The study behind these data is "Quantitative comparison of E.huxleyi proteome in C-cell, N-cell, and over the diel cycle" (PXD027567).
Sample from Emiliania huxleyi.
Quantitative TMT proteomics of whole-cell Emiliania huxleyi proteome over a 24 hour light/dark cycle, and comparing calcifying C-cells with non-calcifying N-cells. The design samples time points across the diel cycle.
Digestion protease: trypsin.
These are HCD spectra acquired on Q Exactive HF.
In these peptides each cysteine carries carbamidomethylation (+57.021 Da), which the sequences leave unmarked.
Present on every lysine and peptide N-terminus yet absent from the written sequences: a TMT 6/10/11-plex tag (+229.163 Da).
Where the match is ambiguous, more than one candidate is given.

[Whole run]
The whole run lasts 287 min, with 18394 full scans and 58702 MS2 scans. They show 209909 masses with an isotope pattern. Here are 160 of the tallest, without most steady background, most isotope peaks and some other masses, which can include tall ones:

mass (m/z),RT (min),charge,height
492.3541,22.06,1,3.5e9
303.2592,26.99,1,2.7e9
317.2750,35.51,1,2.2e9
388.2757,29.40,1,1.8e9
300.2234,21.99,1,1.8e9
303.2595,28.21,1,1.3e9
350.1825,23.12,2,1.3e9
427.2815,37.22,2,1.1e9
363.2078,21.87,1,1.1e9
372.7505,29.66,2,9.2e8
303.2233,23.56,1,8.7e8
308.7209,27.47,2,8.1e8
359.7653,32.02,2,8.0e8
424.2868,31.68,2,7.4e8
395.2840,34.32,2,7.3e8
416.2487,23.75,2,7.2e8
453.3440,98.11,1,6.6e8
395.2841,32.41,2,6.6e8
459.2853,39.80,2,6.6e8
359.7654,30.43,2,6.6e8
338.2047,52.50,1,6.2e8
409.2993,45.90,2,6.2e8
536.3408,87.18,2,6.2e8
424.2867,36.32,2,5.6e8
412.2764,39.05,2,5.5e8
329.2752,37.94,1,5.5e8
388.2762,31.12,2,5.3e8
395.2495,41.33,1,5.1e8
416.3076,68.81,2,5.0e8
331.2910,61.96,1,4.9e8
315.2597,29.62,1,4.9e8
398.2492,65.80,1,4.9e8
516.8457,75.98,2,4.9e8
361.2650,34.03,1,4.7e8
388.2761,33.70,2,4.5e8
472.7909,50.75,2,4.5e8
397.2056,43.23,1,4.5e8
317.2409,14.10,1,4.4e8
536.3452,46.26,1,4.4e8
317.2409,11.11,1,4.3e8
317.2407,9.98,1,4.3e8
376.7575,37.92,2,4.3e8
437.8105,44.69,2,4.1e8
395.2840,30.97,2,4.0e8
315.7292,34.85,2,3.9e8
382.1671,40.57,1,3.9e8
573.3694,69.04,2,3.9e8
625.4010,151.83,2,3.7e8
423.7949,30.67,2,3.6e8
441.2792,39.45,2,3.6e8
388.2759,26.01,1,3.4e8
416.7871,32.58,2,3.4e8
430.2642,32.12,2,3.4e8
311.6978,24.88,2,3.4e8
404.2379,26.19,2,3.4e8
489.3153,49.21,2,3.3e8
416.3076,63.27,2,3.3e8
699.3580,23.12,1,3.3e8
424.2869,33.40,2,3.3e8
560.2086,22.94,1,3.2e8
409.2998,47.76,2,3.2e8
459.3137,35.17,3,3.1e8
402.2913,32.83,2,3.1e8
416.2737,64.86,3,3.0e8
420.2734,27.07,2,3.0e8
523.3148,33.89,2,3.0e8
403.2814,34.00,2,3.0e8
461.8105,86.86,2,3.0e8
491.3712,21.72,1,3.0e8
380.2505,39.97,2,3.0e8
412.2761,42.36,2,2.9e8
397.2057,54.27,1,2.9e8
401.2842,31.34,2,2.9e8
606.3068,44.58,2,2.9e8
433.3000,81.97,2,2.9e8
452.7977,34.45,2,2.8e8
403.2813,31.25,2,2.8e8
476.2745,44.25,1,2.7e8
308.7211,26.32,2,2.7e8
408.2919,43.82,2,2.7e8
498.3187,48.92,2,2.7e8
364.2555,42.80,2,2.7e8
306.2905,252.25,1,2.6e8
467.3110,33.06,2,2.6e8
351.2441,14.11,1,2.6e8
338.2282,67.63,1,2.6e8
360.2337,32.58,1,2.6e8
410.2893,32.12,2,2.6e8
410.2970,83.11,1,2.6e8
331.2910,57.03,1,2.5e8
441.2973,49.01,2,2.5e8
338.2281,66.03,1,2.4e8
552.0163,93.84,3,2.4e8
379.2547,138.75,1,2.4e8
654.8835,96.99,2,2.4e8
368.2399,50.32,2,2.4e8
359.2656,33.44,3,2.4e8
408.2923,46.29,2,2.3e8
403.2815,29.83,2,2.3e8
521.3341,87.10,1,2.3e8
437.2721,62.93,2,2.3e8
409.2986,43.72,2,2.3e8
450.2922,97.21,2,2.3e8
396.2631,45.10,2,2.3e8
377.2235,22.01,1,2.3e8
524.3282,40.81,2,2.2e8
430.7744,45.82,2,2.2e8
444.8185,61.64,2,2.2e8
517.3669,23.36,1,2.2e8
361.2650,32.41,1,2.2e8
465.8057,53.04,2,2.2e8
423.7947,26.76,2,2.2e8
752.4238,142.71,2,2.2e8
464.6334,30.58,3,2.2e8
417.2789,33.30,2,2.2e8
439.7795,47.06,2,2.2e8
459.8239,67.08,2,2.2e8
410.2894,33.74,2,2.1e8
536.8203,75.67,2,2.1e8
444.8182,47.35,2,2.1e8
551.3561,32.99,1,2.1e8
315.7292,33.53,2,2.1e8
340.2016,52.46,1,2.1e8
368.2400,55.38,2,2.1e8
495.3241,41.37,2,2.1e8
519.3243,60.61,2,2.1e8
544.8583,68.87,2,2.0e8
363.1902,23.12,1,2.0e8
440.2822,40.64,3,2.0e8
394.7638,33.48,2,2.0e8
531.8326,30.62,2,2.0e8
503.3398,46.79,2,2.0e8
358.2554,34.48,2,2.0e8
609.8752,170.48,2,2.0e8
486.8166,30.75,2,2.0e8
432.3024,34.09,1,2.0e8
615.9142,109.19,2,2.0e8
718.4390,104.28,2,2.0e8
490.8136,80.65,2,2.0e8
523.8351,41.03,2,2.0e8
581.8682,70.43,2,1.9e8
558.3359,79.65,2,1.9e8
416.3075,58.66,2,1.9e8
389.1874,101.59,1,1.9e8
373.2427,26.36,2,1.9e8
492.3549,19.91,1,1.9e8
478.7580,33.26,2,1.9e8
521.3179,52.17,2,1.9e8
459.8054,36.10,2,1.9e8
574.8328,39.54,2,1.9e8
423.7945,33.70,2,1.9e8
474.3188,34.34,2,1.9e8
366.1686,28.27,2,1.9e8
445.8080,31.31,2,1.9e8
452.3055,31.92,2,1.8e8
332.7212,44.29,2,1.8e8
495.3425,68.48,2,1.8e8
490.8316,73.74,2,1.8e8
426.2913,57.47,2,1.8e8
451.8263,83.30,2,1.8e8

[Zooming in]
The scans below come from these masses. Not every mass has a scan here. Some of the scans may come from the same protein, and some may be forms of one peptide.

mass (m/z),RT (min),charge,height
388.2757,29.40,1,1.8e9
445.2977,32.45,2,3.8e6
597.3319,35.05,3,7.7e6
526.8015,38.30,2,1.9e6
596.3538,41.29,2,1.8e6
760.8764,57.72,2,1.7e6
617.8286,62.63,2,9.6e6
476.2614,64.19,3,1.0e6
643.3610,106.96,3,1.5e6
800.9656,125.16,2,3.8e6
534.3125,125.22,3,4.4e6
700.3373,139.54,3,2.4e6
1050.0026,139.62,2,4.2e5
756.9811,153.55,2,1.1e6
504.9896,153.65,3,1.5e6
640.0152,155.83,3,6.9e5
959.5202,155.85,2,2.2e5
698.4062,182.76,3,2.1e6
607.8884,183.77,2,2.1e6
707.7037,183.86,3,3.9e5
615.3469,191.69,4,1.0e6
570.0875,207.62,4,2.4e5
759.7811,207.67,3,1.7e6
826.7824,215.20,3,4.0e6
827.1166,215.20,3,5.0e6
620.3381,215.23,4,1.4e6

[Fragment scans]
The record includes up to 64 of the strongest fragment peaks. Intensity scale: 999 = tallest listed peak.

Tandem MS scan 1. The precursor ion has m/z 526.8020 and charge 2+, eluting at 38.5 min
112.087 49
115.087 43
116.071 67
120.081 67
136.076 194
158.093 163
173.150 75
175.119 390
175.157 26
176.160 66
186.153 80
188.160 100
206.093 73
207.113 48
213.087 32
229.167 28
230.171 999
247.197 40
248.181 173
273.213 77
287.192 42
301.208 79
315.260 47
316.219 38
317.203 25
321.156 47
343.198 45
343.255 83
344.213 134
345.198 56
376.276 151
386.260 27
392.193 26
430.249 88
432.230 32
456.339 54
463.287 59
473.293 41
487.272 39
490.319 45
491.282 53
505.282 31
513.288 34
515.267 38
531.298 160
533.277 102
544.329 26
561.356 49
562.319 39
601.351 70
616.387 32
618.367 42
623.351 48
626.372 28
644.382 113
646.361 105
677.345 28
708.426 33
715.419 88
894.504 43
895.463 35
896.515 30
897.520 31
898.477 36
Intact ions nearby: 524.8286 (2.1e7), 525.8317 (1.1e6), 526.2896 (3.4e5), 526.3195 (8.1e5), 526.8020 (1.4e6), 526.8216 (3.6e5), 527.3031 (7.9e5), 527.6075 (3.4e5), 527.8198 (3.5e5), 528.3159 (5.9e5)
Candidate peptides:
1. AETIAYR (0.99)
From: Obg-like ATPase homolog (EHUX00137_LOCUS35571, A0A7S3TBA3)
What each peak is: cleaved tag = 230.17, y1 = 175.12, Y immonium = 136.08, y1-NH3 = 158.09, b3 = 531.30, b4 = 644.38, b5 = 715.42, b2 = 430.25, b1 = 301.21, a1 = 273.21, R-NH3 immonium = 112.09, y5 = 623.35, y2-NH3 = 321.16, b3-H2O = 513.29, a4 = 616.39, y4-NH3 = 505.28, b4-H2O = 626.37, y3-NH3 = 392.19

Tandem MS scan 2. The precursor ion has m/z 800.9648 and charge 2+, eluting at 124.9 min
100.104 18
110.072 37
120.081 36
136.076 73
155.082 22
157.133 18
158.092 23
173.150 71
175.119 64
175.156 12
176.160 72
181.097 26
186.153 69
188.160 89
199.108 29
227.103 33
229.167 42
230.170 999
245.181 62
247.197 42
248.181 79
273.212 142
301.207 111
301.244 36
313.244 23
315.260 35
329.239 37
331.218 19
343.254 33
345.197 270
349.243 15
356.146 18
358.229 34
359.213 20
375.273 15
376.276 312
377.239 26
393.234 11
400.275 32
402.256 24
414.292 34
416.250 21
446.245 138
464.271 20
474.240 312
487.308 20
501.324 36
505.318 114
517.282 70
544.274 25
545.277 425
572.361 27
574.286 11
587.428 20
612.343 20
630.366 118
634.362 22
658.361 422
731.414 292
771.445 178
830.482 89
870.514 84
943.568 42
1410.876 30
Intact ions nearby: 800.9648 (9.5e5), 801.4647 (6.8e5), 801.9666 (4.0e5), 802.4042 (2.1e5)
Candidate peptides:
1. DEAIIVPEEK (0.99)
From: Fructose-1,6-bisphosphatase, cytosolic (EMIHUDRAFT_434018, R1FII8)
What each peak is: cleaved tag = 230.17, b3 = 545.28, b4 = 658.36, b2 = 474.24, y1 = 376.28, y4 = 731.41, b1 = 345.20, b5 = 771.45, a2 = 446.25, a4 = 630.37, y2 = 505.32, y5 = 830.48, b6 = 870.51, a3 = 517.28, y6 = 943.57, int. PE = 227.10, int. PE-CO = 199.11, y3 = 634.36, y2-H2O = 487.31, int. PEE = 356.15

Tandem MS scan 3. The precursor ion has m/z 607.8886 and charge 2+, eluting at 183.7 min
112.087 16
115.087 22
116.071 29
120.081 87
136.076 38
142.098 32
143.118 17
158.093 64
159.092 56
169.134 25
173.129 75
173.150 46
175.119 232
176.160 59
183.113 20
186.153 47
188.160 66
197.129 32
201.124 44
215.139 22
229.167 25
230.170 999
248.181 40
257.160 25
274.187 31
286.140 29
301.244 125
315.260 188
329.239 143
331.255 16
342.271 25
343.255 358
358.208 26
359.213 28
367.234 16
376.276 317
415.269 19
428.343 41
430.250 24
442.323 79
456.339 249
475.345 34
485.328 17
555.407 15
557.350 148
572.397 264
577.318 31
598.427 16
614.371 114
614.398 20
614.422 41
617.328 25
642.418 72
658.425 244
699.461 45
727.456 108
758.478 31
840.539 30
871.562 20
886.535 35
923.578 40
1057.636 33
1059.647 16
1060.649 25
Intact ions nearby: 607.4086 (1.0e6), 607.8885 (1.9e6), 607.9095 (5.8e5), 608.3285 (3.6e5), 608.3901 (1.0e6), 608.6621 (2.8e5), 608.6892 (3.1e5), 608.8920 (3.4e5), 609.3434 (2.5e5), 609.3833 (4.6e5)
Candidate peptides:
1. VLDGLLTVR (0.99)
From: Peptidyl-prolyl cis-trans isomerase (EHUX00137_LOCUS24878, A0A7S3WJI4)
What each peak is: cleaved tag = 230.17, y6 = 658.43, y1 = 175.12, b3 = 557.35, b1 = 329.24, a1 = 301.24, b4 = 614.37, b5 = 727.46, b2 = 442.32, y1-NH3 = 158.09, a5 = 699.46, b7-H2O = 923.58, y8 = 886.54, y2 = 274.19, b6 = 840.54, int. LDG = 286.14, y3-NH3 = 358.21, y2-NH3 = 257.16, R-NH3 immonium = 112.09

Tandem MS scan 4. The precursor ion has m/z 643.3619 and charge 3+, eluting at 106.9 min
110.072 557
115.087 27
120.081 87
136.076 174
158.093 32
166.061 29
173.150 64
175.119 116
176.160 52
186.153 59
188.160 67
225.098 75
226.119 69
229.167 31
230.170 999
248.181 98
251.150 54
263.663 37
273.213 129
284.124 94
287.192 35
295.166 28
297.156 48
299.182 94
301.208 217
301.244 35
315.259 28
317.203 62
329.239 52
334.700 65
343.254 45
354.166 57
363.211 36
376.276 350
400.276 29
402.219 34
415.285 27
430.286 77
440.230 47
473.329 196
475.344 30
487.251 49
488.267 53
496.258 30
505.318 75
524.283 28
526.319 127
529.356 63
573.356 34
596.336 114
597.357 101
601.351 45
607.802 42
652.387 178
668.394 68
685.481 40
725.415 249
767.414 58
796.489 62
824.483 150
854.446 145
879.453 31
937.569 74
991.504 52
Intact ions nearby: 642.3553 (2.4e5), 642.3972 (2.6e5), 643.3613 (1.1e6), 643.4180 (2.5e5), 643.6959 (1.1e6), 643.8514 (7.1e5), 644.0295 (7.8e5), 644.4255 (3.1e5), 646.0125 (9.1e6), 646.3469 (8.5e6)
Candidate peptides:
1. APQAAGVIHSDFEK (0.99)
From: Obg-like ATPase homolog (EHUX00137_LOCUS35571, A0A7S3TBA3)
What each peak is: cleaved tag = 230.17, H immonium = 110.07, y1 = 376.28, b6 = 725.42, b1 = 301.21, y3 = 652.39, b7 = 824.48, y5 = 854.45, a1 = 273.21, b3 = 526.32, b4 = 597.36, F immonium = 120.08, y2 = 505.32, int. HS = 225.10, b8 = 937.57, int. PQ = 226.12, b5 = 668.39, a7 = 796.49, y4 = 767.41, int. IH = 251.15, y6 = 991.50, y6-H2O++ = 487.25, int. PQA = 297.16, y6++ = 496.26, int. PQAAGV = 524.28

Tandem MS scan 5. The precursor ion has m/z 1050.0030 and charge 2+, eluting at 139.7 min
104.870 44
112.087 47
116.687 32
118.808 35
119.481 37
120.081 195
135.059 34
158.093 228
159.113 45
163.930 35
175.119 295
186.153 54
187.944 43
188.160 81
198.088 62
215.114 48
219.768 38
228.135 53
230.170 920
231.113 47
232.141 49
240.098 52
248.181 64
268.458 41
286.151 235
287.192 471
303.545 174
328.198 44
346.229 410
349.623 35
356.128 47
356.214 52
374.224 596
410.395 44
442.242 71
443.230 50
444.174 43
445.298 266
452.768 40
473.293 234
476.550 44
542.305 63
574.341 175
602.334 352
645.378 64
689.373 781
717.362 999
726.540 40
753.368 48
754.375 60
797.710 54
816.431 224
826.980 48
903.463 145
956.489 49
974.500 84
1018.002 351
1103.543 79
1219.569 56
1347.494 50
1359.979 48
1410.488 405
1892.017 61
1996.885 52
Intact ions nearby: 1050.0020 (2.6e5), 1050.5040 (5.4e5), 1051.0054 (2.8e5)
Candidate peptides:
1. GSVEDVSAEQDFM[+15.9949]NLGR (0.99)
From: Fructose-1,6-bisphosphatase, cytosolic (EMIHUDRAFT_434018, R1FII8)
What each peak is: b5 = 717.36, cleaved tag = 230.17, y6-CH4SO = 689.37, b2 = 374.22, b1 = 287.19, a2 = 346.23, b4 = 602.33, prec-CH4SO++ = 1018.00, y1 = 175.12, a3 = 445.30, b3 = 473.29, y1-NH3 = 158.09, b6 = 816.43, F immonium = 120.08, a4 = 574.34, b7 = 903.46, b8 = 974.50, b9 = 1103.54, y4-NH3 = 442.24, y5-CH4SO = 542.31, y11-CH4SO = 1219.57, int. NL = 228.14, b2-H2O = 356.21, y2 = 232.14, b8-H2O = 956.49, y6 = 753.37, y2-NH3 = 215.11, R-NH3 immonium = 112.09, y3-NH3 = 328.20, int. AEQD = 444.17

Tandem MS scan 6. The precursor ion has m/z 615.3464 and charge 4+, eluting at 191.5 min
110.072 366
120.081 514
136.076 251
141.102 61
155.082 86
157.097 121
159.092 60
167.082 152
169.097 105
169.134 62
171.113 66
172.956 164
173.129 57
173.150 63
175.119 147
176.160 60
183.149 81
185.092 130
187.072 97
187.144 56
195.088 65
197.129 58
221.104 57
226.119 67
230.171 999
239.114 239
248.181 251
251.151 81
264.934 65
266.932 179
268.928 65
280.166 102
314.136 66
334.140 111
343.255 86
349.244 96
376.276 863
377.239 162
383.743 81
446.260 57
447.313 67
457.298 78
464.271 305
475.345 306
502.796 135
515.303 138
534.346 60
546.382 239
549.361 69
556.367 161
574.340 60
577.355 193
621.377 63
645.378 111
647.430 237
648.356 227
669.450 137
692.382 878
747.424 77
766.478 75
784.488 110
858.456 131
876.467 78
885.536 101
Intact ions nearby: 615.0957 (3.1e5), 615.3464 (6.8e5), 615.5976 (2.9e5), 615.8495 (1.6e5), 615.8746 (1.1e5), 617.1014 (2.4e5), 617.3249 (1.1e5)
Candidate peptides:
1. FSLDPSLGEFIHTHTAVK as its M+1 isotope (0.99)
From: Fructose-1,6-bisphosphatase, cytosolic (EMIHUDRAFT_434018, R1FII8)
What each peak is: cleaved tag = 230.17, b4 = 692.38, y1 = 376.28, F immonium = 120.08, H immonium = 110.07, y2 = 475.35, b2 = 464.27, int. HT = 239.11, y3 = 546.38, y4 = 647.43, b3 = 577.36, b1 = 377.24, int. PS-H2O = 167.08, y7-H2O++ = 502.80, b6-H2O = 858.46, int. PS = 185.09, int. PS-CO = 157.10, int. GEF = 334.14, y5 = 784.49, y6 = 885.54, int. GE = 187.07, a1 = 349.24, y5-H2O++ = 383.74, int. IH = 251.15, b6 = 876.47, y5-H2O = 766.48, a3 = 549.36, int. LG = 171.11, int. HT-H2O = 221.10, b2-H2O = 446.26

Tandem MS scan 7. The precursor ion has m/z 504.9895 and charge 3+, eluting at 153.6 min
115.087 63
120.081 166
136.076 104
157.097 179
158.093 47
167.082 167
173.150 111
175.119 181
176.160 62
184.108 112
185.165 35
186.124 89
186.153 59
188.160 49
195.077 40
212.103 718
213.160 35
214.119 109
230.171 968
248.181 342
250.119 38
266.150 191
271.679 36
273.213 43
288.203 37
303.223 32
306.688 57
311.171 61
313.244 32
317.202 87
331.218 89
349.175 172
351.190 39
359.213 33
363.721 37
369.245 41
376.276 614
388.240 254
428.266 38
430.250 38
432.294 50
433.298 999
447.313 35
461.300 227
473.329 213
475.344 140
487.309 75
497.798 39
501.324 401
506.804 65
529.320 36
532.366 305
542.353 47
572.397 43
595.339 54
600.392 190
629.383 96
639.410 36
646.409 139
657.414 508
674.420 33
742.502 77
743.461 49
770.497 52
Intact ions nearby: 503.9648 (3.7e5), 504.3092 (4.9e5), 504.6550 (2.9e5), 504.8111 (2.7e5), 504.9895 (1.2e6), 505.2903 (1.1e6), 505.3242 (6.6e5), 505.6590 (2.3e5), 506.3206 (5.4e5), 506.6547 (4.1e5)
Candidate peptides:
1. TGIVGLPNVGK (0.99)
From: Obg-like ATPase homolog (EHUX00137_LOCUS35571, A0A7S3TBA3)
What each peak is: y2 = 433.30, cleaved tag = 230.17, int. PN = 212.10, y1 = 376.28, b5 = 657.41, b3 = 501.32, y3 = 532.37, b2 = 388.24, a3 = 473.33, b4 = 600.39, int. VG = 157.10, y4 = 646.41, int. PN-CO = 184.11, int. NV = 214.12, y4-NH3 = 629.38, b1 = 331.22, int. NV-CO = 186.12, a6 = 742.50, int. PNV = 311.17, b6 = 770.50, y5 = 743.46, a4 = 572.40, y5-NH3++ = 363.72, b5-H2O = 639.41, int. IV = 213.16, int. IV-CO = 185.17, a1 = 303.22

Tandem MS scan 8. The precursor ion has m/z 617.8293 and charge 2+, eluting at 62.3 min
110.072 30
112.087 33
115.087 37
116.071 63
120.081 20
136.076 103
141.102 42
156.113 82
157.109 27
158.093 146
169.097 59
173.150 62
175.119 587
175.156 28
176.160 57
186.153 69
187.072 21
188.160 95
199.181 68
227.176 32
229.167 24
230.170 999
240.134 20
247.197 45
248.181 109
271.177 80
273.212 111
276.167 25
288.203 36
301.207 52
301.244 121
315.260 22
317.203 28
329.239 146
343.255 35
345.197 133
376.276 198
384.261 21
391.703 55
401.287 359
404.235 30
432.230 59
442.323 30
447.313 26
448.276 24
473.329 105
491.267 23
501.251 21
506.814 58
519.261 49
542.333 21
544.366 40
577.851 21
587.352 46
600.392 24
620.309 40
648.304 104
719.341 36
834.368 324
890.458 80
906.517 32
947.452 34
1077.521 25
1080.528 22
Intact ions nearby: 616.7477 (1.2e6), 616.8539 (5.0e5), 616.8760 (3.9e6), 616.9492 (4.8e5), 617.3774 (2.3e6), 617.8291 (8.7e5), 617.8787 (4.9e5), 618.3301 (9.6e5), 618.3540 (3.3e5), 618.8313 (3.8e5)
Candidate peptides:
1. DSSEADILR (0.99)
From: Fructose-1,6-bisphosphatase, cytosolic (EMIHUDRAFT_434018, R1FII8)
What each peak is: cleaved tag = 230.17, y1 = 175.12, y3 = 401.29, b6 = 834.37, y1-NH3 = 158.09, b1 = 345.20, b4 = 648.30, y2-NH3 = 271.18, y8 = 890.46, b2 = 432.23, b3 = 519.26, y5 = 587.35, a4 = 620.31, y2 = 288.20, b5 = 719.34, b7 = 947.45, R-NH3 immonium = 112.09, a2 = 404.24, a1 = 317.20, y1-H2O = 157.11, a3 = 491.27, b3-H2O = 501.25, y3-NH3 = 384.26

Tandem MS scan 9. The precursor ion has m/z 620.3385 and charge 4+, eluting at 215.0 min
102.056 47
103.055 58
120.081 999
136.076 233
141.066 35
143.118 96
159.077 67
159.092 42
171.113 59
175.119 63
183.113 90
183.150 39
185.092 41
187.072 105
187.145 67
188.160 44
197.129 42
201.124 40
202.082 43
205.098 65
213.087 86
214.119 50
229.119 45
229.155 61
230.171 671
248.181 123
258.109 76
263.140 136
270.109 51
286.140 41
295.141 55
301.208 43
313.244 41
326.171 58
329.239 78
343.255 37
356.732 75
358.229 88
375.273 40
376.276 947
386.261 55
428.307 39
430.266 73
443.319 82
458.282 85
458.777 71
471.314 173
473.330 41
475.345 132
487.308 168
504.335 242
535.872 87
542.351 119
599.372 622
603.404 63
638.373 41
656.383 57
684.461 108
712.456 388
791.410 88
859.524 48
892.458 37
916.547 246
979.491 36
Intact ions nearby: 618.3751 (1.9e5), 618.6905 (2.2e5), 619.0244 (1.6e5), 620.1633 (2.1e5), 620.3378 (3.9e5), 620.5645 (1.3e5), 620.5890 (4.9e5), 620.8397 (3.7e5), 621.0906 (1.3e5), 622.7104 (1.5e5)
Candidate peptides:
1. AGIAGLFGLAGEVNSTGDDQK (0.99)
From: Fructose-1,6-bisphosphatase, cytosolic (EMIHUDRAFT_434018, R1FII8)
What each peak is: F immonium = 120.08, y1 = 376.28, cleaved tag = 230.17, b5 = 599.37, b6 = 712.46, b8 = 916.55, y2 = 504.34, b3 = 471.31, y2-NH3 = 487.31, b4 = 542.35, a6 = 684.46, int. GE = 187.07, int. GI-CO = 143.12, b2 = 358.23, y5 = 791.41, a3 = 443.32, int. AGE = 258.11, int. TG = 159.08, int. FG = 205.10, int. GI = 171.11, int. VN = 214.12, b7 = 859.52, E immonium = 102.06, int. EV = 229.12, b1 = 301.21, int. NS = 202.08, int. GEV = 286.14, int. EV-CO = 201.12, y6 = 892.46, y7 = 979.49, int. TG-H2O = 141.07

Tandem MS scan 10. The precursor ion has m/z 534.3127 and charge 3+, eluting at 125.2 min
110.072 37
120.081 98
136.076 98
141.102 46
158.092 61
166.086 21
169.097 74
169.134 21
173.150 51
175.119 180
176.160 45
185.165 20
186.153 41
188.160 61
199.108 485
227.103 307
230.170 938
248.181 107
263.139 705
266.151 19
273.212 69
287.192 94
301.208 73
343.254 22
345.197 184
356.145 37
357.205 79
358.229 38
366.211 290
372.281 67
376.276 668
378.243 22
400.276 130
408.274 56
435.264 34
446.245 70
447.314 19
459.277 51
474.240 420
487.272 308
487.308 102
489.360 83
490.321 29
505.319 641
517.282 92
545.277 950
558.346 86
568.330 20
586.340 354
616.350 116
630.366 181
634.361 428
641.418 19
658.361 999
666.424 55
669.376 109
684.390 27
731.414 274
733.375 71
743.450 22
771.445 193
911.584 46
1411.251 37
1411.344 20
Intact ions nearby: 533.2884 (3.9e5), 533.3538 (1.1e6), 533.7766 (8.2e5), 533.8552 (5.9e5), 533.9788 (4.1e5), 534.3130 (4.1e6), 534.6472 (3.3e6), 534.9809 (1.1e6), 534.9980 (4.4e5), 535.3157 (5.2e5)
The same neutral mass as scan 2, in a different charge state and at about the same time. The peaks in common include that scan's b2, b3, b4, b5, y1, y2, y3 and y4.
Candidate peptides:
1. DEAIIVPEEK (0.99)
From: Fructose-1,6-bisphosphatase, cytosolic (EMIHUDRAFT_434018, R1FII8)
What each peak is: b4 = 658.36, b3 = 545.28, cleaved tag = 230.17, y1 = 376.28, y2 = 505.32, int. PE-CO = 199.11, y3 = 634.36, b2 = 474.24, int. PE = 227.10, y4++ = 366.21, y4 = 731.41, b5 = 771.45, b1 = 345.20, a4 = 630.37, y3-H2O = 616.35, y2-H2O = 487.31, a3 = 517.28, y4-H2O++ = 357.21, a2 = 446.25, int. PEE = 356.15, a5 = 743.45

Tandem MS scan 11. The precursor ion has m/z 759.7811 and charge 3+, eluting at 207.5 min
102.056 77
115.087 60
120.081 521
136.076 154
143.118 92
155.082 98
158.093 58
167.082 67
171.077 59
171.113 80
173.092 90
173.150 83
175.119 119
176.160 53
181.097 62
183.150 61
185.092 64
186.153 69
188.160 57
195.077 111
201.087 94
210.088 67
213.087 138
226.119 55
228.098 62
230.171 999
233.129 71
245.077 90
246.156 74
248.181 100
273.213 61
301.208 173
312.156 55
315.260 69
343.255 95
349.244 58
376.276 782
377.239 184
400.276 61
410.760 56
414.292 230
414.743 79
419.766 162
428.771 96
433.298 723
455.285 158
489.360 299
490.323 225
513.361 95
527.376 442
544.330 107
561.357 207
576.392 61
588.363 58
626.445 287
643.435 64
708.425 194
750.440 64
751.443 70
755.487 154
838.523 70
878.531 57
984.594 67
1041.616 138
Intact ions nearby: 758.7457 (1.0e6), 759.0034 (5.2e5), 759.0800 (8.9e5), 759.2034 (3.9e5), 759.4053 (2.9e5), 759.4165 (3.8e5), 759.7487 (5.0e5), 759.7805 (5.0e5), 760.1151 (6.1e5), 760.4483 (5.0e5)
Candidate peptides:
1. ALIVETAGGIGSTGLFQGK (0.99)
From: Fructose-1,6-bisphosphatase, cytosolic (EMIHUDRAFT_434018, R1FII8)
What each peak is: cleaved tag = 230.17, y1 = 376.28, y2 = 433.30, F immonium = 120.08, b3 = 527.38, b4 = 626.45, b2 = 414.29, y3 = 561.36, y4 = 708.43, b1 = 301.21, int. LIVE = 455.29, b5 = 755.49, b9 = 1041.62, y3-NH3 = 544.33, int. TA-H2O = 155.08, int. GI-CO = 143.12, int. TA = 173.09, int. GI = 171.11, E immonium = 102.06, b6-H2O = 838.52, b8 = 984.59, a1 = 273.21, y6 = 878.53

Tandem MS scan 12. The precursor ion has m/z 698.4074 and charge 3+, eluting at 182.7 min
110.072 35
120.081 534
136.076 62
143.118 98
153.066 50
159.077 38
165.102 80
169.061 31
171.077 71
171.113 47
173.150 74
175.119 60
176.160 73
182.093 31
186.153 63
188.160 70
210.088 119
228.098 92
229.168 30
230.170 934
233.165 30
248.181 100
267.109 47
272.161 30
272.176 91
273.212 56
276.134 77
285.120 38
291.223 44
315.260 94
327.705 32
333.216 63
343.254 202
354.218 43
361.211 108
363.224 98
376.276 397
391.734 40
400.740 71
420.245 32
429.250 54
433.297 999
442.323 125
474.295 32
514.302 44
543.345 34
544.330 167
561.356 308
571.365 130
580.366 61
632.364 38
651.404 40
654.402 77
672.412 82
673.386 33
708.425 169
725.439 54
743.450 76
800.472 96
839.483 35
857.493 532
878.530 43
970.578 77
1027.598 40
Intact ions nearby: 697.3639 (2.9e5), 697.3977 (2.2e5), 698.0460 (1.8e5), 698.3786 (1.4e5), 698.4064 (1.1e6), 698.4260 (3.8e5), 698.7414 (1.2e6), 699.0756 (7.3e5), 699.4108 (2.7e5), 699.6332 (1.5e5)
Compared with scan 11, this peptide measures about 184.12 Da lighter. Shared peaks include that scan's y1, y2, y3, y4 and y6. Moved by the same mass: that scan's b3 to 343.25 (b1 here), b4 to 442.32 (b2 here), b5 to 571.37 (b3 here), b8 to 800.47 (b6 here), b9 to 857.49 (b7 here).
Candidate peptides:
1. IVETAGGIGSTGLFQGK (0.99)
From: Fructose-1,6-bisphosphatase, cytosolic (EMIHUDRAFT_434018, R1FII8)
What each peak is: y2 = 433.30, cleaved tag = 230.17, F immonium = 120.08, b7 = 857.49, y1 = 376.28, y3 = 561.36, b1 = 343.25, y4 = 708.43, y3-NH3 = 544.33, b3 = 571.37, b2 = 442.32, int. GI-CO = 143.12, b6 = 800.47, a1 = 315.26, b4 = 672.41, b8 = 970.58, int. FQ = 276.13, b4-H2O = 654.40, b5 = 743.45, b5-H2O = 725.44, int. GI = 171.11, y6 = 878.53, b9 = 1027.60, int. TG = 159.08, b7-H2O = 839.48, y3-H2O = 543.35, int. TGL = 272.16

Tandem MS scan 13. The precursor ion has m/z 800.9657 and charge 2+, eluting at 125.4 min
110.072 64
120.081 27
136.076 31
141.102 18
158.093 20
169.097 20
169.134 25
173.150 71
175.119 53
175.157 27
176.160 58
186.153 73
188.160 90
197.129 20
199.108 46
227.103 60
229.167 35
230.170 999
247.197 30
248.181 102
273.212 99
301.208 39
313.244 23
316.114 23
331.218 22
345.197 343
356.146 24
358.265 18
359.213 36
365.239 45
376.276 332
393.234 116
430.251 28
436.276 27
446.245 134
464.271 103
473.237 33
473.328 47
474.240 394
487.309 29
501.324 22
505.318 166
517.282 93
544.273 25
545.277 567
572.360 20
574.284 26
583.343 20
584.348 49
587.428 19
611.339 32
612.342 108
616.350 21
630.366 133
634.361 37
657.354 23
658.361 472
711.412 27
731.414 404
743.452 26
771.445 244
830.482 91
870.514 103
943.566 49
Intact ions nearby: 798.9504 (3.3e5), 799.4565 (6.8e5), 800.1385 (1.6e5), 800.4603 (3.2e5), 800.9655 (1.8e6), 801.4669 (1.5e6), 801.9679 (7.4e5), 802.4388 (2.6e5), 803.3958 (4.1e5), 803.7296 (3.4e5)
The same neutral mass as scan 10, in a different charge state and at about the same time. Recurring here: that scan's b2, b3, b4, b5, y1, y2, y3 and y4.
Candidate peptides:
1. DEAIIVPEEK (0.99)
From: Fructose-1,6-bisphosphatase, cytosolic (EMIHUDRAFT_434018, R1FII8)
What each peak is: cleaved tag = 230.17, b3 = 545.28, b4 = 658.36, y4 = 731.41, b2 = 474.24, b1 = 345.20, y1 = 376.28, b5 = 771.45, y2 = 505.32, a2 = 446.25, a4 = 630.37, b6 = 870.51, a3 = 517.28, y5 = 830.48, int. PE = 227.10, y6 = 943.57, int. PE-CO = 199.11, y3 = 634.36, y2-H2O = 487.31, a5 = 743.45, int. VP-CO = 169.13, int. PEE = 356.15, y3-H2O = 616.35, int. VP = 197.13, y1-H2O = 358.27

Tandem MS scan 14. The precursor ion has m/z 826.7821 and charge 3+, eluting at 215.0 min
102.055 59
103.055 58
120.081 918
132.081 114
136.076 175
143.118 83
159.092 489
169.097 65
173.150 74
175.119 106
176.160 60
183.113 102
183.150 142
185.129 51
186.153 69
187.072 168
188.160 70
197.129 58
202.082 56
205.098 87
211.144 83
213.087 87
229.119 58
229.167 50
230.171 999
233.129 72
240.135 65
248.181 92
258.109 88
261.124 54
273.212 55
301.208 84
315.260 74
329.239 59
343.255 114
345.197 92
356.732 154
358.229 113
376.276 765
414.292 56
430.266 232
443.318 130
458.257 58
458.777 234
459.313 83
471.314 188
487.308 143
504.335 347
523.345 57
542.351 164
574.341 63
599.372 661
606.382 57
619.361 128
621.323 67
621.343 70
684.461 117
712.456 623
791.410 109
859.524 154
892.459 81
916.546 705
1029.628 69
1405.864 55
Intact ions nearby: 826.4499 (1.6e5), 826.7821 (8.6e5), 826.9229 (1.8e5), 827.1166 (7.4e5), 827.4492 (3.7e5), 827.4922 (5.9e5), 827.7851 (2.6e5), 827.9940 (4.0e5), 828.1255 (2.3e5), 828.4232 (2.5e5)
The same neutral mass as scan 9, at another charge and at about the same time. Recurring here: scan 9's b5, b6, b7, b8, y1, y2, y5 and y6.
Candidate peptides:
1. AGIAGLFGLAGEVNSTGDDQK (0.99)
From: Fructose-1,6-bisphosphatase, cytosolic (EMIHUDRAFT_434018, R1FII8)
What each peak is: cleaved tag = 230.17, F immonium = 120.08, y1 = 376.28, b8 = 916.55, b5 = 599.37, b6 = 712.46, y2 = 504.34, b3 = 471.31, int. GE = 187.07, b4 = 542.35, b7 = 859.52, y2-NH3 = 487.31, a3 = 443.32, y3 = 619.36, a6 = 684.46, b2 = 358.23, y5 = 791.41, int. AGE = 258.11, int. FG = 205.10, b1 = 301.21, y6 = 892.46, b9 = 1029.63, E immonium = 102.06, int. EV = 229.12, int. NS = 202.08, a1 = 273.21, int. IA = 185.13

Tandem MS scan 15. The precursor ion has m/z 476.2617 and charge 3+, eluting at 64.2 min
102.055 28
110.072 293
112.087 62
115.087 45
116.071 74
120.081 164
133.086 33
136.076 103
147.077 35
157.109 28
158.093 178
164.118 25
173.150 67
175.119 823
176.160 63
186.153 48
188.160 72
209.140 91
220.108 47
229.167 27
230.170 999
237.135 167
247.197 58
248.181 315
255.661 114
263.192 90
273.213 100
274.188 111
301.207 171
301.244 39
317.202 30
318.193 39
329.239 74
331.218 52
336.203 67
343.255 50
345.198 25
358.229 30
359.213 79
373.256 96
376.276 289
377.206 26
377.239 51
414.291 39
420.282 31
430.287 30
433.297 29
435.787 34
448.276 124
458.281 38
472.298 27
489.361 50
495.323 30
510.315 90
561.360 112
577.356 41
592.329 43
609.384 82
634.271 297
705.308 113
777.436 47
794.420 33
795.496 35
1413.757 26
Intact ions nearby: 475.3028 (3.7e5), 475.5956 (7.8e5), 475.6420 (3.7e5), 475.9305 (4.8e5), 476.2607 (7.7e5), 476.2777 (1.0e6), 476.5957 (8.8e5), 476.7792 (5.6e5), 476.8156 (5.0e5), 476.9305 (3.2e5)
Candidate peptides:
1. ECDAIVHVVR (0.99)
From: Obg-like ATPase homolog (EHUX00137_LOCUS35571, A0A7S3TBA3)
What each peak is: cleaved tag = 230.17, y1 = 175.12, b3 = 634.27, H immonium = 110.07, y1-NH3 = 158.09, y4++ = 255.66, b4 = 705.31, y2 = 274.19, y3 = 373.26, y4 = 510.32, y5 = 609.38, b1 = 359.21, int. VHV = 336.20, R-NH3 immonium = 112.09, a1 = 331.22, y1-H2O = 157.11, E immonium = 102.06

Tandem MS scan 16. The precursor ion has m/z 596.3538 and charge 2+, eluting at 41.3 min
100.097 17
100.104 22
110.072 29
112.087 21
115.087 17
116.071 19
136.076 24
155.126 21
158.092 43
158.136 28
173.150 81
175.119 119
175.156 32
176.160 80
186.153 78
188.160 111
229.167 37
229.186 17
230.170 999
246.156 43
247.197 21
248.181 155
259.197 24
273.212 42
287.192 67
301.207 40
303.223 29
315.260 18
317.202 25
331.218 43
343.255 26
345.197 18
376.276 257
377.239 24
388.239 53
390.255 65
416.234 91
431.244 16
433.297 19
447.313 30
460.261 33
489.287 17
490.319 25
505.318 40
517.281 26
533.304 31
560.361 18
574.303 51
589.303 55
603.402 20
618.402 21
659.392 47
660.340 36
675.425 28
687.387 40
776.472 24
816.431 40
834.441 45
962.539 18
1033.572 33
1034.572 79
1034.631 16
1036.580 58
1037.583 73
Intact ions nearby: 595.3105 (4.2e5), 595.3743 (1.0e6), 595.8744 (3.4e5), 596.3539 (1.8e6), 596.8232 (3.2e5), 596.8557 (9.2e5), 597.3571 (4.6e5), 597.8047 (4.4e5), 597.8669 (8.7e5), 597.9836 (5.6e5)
Candidate peptides:
1. GETGLEK (0.90)
From: Obg-like ATPase homolog (EHUX00137_LOCUS35571, A0A7S3TBA3)
What each peak is: cleaved tag = 230.17, y1 = 376.28, b2 = 416.23, b1 = 287.19, a2 = 388.24, b4 = 574.30, a5 = 659.39, b6 = 816.43, b5 = 687.39, y2 = 505.32, y4 = 675.43, b3 = 517.28, y5 = 776.47, a1 = 259.20, y3 = 618.40, a3 = 489.29

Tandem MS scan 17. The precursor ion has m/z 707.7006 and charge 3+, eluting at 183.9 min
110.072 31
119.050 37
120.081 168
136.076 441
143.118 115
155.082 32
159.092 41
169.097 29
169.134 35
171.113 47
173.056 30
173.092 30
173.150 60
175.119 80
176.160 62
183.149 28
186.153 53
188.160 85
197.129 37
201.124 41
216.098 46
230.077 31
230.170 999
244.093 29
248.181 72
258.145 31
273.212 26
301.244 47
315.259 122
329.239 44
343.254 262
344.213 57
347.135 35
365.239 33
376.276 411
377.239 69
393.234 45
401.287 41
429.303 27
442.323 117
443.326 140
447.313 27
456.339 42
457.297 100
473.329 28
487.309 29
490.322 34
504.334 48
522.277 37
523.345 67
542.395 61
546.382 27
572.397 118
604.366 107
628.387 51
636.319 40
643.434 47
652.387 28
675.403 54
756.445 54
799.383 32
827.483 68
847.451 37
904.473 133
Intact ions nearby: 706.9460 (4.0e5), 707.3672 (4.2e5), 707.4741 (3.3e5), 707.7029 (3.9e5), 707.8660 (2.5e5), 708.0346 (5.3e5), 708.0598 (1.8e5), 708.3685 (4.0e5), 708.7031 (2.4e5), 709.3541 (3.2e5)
Candidate peptides:
1. GIEVGAAADGPAEGYVM[+15.9949]LR (0.30)
From: Uncharacterized protein (EMIHUDRAFT_354807, R1CGM8), if the peptide is right
What each peak is: cleaved tag = 230.17, Y immonium = 136.08, y1 = 175.12, b7 = 827.48, b6 = 756.45, b4 = 628.39

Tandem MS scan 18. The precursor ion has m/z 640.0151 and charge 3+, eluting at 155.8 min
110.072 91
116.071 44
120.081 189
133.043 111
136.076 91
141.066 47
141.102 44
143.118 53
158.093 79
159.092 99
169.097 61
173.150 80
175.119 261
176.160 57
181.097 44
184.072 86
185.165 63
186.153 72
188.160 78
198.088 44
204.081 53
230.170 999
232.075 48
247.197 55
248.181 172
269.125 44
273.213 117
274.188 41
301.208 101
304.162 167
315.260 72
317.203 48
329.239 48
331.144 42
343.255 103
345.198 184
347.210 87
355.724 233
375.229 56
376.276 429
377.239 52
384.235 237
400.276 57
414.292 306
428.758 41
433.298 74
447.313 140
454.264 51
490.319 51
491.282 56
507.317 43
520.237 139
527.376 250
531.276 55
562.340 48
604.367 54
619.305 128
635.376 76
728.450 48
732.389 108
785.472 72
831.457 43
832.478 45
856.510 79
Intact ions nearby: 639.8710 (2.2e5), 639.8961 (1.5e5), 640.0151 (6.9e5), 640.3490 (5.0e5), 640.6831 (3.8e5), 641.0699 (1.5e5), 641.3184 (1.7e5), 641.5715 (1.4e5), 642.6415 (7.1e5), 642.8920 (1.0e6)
Candidate peptides:
1. ALINSGACAVLVSEER (0.99)
From: Fructose-1,6-bisphosphatase, cytosolic (EMIHUDRAFT_434018, R1FII8)
What each peak is: cleaved tag = 230.17, b2 = 414.29, y1 = 175.12, b3 = 527.38, y2 = 304.16, y4 = 520.24, y5 = 619.31, a1 = 273.21, C(cam) immonium = 133.04, y6 = 732.39, b1 = 301.21, b7 = 856.51, y1-NH3 = 158.09, b6 = 785.47, b5 = 728.45, y7 = 831.46, int. CAV = 331.14

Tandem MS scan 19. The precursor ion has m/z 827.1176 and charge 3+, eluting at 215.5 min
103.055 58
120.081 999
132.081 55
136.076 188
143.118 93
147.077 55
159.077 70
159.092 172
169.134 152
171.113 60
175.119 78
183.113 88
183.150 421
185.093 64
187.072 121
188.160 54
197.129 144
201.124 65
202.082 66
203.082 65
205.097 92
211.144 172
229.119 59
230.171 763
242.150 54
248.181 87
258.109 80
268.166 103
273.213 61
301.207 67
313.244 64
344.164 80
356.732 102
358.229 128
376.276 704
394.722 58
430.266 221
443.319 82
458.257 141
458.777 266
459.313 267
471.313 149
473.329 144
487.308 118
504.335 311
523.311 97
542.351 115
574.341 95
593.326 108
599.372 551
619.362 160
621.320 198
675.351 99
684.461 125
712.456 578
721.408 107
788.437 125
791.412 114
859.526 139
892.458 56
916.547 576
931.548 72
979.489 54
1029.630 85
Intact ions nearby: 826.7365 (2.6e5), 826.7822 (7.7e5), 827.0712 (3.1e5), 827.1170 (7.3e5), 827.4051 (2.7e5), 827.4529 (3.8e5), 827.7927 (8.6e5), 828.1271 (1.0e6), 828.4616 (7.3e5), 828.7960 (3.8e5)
Candidate peptides:
1. AGIAGLFGLAGEVNSTGDDQK as its M+1 isotope (0.99)
From: Fructose-1,6-bisphosphatase, cytosolic (EMIHUDRAFT_434018, R1FII8)
What each peak is: F immonium = 120.08, cleaved tag = 230.17, y1 = 376.28, b6 = 712.46, b8 = 916.55, b5 = 599.37, y2 = 504.34, y3 = 619.36, b3 = 471.31, b7 = 859.53, b2 = 358.23, a6 = 684.46, int. GE = 187.07, y2-NH3 = 487.31, b4 = 542.35, y5 = 791.41, int. GI-CO = 143.12, int. FG = 205.10, b9 = 1029.63, a3 = 443.32, int. AGE = 258.11, int. TG = 159.08, b1 = 301.21, int. NS = 202.08, int. EV-CO = 201.12, a1 = 273.21, int. GI = 171.11, int. EV = 229.12, y6 = 892.46, y7 = 979.49, int. GIA = 242.15

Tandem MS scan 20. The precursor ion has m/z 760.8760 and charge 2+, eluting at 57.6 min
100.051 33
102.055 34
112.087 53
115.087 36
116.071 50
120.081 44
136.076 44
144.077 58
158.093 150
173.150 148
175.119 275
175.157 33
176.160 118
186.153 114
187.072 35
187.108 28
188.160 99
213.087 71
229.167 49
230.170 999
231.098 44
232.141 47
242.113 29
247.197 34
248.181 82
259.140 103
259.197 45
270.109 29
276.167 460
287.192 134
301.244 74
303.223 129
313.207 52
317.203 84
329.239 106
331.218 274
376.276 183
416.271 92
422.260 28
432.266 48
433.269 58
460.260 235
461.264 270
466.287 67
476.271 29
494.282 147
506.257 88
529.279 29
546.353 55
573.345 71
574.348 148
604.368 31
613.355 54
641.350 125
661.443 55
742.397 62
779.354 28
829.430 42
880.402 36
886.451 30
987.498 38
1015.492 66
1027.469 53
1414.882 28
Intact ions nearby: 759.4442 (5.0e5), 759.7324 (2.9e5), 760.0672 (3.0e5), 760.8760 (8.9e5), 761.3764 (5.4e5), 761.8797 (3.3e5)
Candidate peptides:
1. TYFTSGETETR (0.99)
From: Obg-like ATPase homolog (EHUX00137_LOCUS35571, A0A7S3TBA3)
What each peak is: cleaved tag = 230.17, y2 = 276.17, y1 = 175.12, b1 = 331.22, y1-NH3 = 158.09, b2 = 494.28, a1 = 303.22, b3 = 641.35, y2-NH3 = 259.14, y4 = 506.26, a2 = 466.29, b7 = 1015.49, b4 = 742.40, a3 = 613.36, y9 = 1027.47, R-NH3 immonium = 112.09, Y immonium = 136.08, F immonium = 120.08, b5 = 829.43, a7 = 987.50, y8 = 880.40, E immonium = 102.06, b6 = 886.45, b2-H2O = 476.27, y7 = 779.35

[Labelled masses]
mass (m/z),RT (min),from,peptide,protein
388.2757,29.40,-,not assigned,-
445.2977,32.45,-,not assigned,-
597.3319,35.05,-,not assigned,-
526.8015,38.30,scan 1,AETIAYR,Obg-like ATPase homolog (A0A7S3TBA3)
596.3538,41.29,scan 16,GETGLEK,Obg-like ATPase homolog (A0A7S3TBA3)
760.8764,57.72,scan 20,TYFTSGETETR,Obg-like ATPase homolog (A0A7S3TBA3)
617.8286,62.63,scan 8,DSSEADILR,"Fructose-1,6-bisphosphatase, cytosolic (R1FII8)"
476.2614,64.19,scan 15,ECDAIVHVVR,Obg-like ATPase homolog (A0A7S3TBA3)
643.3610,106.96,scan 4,APQAAGVIHSDFEK,Obg-like ATPase homolog (A0A7S3TBA3)
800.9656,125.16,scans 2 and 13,DEAIIVPEEK,"Fructose-1,6-bisphosphatase, cytosolic (R1FII8)"
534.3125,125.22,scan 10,DEAIIVPEEK,"Fructose-1,6-bisphosphatase, cytosolic (R1FII8)"
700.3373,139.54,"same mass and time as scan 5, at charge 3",GSVEDVSAEQDFM[+15.9949]NLGR,"Fructose-1,6-bisphosphatase, cytosolic (R1FII8)"
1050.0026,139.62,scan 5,GSVEDVSAEQDFM[+15.9949]NLGR,"Fructose-1,6-bisphosphatase, cytosolic (R1FII8)"
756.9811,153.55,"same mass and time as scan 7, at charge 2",TGIVGLPNVGK,Obg-like ATPase homolog (A0A7S3TBA3)
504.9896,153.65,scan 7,TGIVGLPNVGK,Obg-like ATPase homolog (A0A7S3TBA3)
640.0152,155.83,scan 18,ALINSGACAVLVSEER,"Fructose-1,6-bisphosphatase, cytosolic (R1FII8)"
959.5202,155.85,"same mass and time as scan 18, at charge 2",ALINSGACAVLVSEER,"Fructose-1,6-bisphosphatase, cytosolic (R1FII8)"
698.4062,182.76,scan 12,IVETAGGIGSTGLFQGK,"Fructose-1,6-bisphosphatase, cytosolic (R1FII8)"
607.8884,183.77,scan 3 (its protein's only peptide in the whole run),VLDGLLTVR,Peptidyl-prolyl cis-trans isomerase (A0A7S3WJI4) (rests on one peptide)
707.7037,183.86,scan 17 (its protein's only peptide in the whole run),GIEVGAAADGPAEGYVM[+15.9949]LR (only a guess),"Uncharacterized protein (R1CGM8), if the peptide is right (rests on one peptide)"
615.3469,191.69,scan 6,FSLDPSLGEFIHTHTAVK as its M+1 isotope,"Fructose-1,6-bisphosphatase, cytosolic (R1FII8)"
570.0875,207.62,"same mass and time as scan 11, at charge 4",ALIVETAGGIGSTGLFQGK,"Fructose-1,6-bisphosphatase, cytosolic (R1FII8)"
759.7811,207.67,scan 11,ALIVETAGGIGSTGLFQGK,"Fructose-1,6-bisphosphatase, cytosolic (R1FII8)"
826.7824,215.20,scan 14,AGIAGLFGLAGEVNSTGDDQK,"Fructose-1,6-bisphosphatase, cytosolic (R1FII8)"
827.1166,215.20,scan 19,AGIAGLFGLAGEVNSTGDDQK as its M+1 isotope,"Fructose-1,6-bisphosphatase, cytosolic (R1FII8)"
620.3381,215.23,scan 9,AGIAGLFGLAGEVNSTGDDQK,"Fructose-1,6-bisphosphatase, cytosolic (R1FII8)"

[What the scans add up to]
- Scans 1, 4, 7, 15, 16 and 20: 6 peptides of Obg-like ATPase homolog (EHUX00137_LOCUS35571, A0A7S3TBA3). These scans cover residues 72-82, 164-173, 333-339, 352-362, 372-385 and 390-396 of its 434 residues.
- Scans 2, 5, 6, 8, 9, 10, 11, 12, 13, 14, 18 and 19: 8 peptides of Fructose-1,6-bisphosphatase, cytosolic (EMIHUDRAFT_434018, R1FII8). These scans cover residues 9-25, 57-77, 90-115, 154-162, 195-212 and 293-311 of its 348 residues.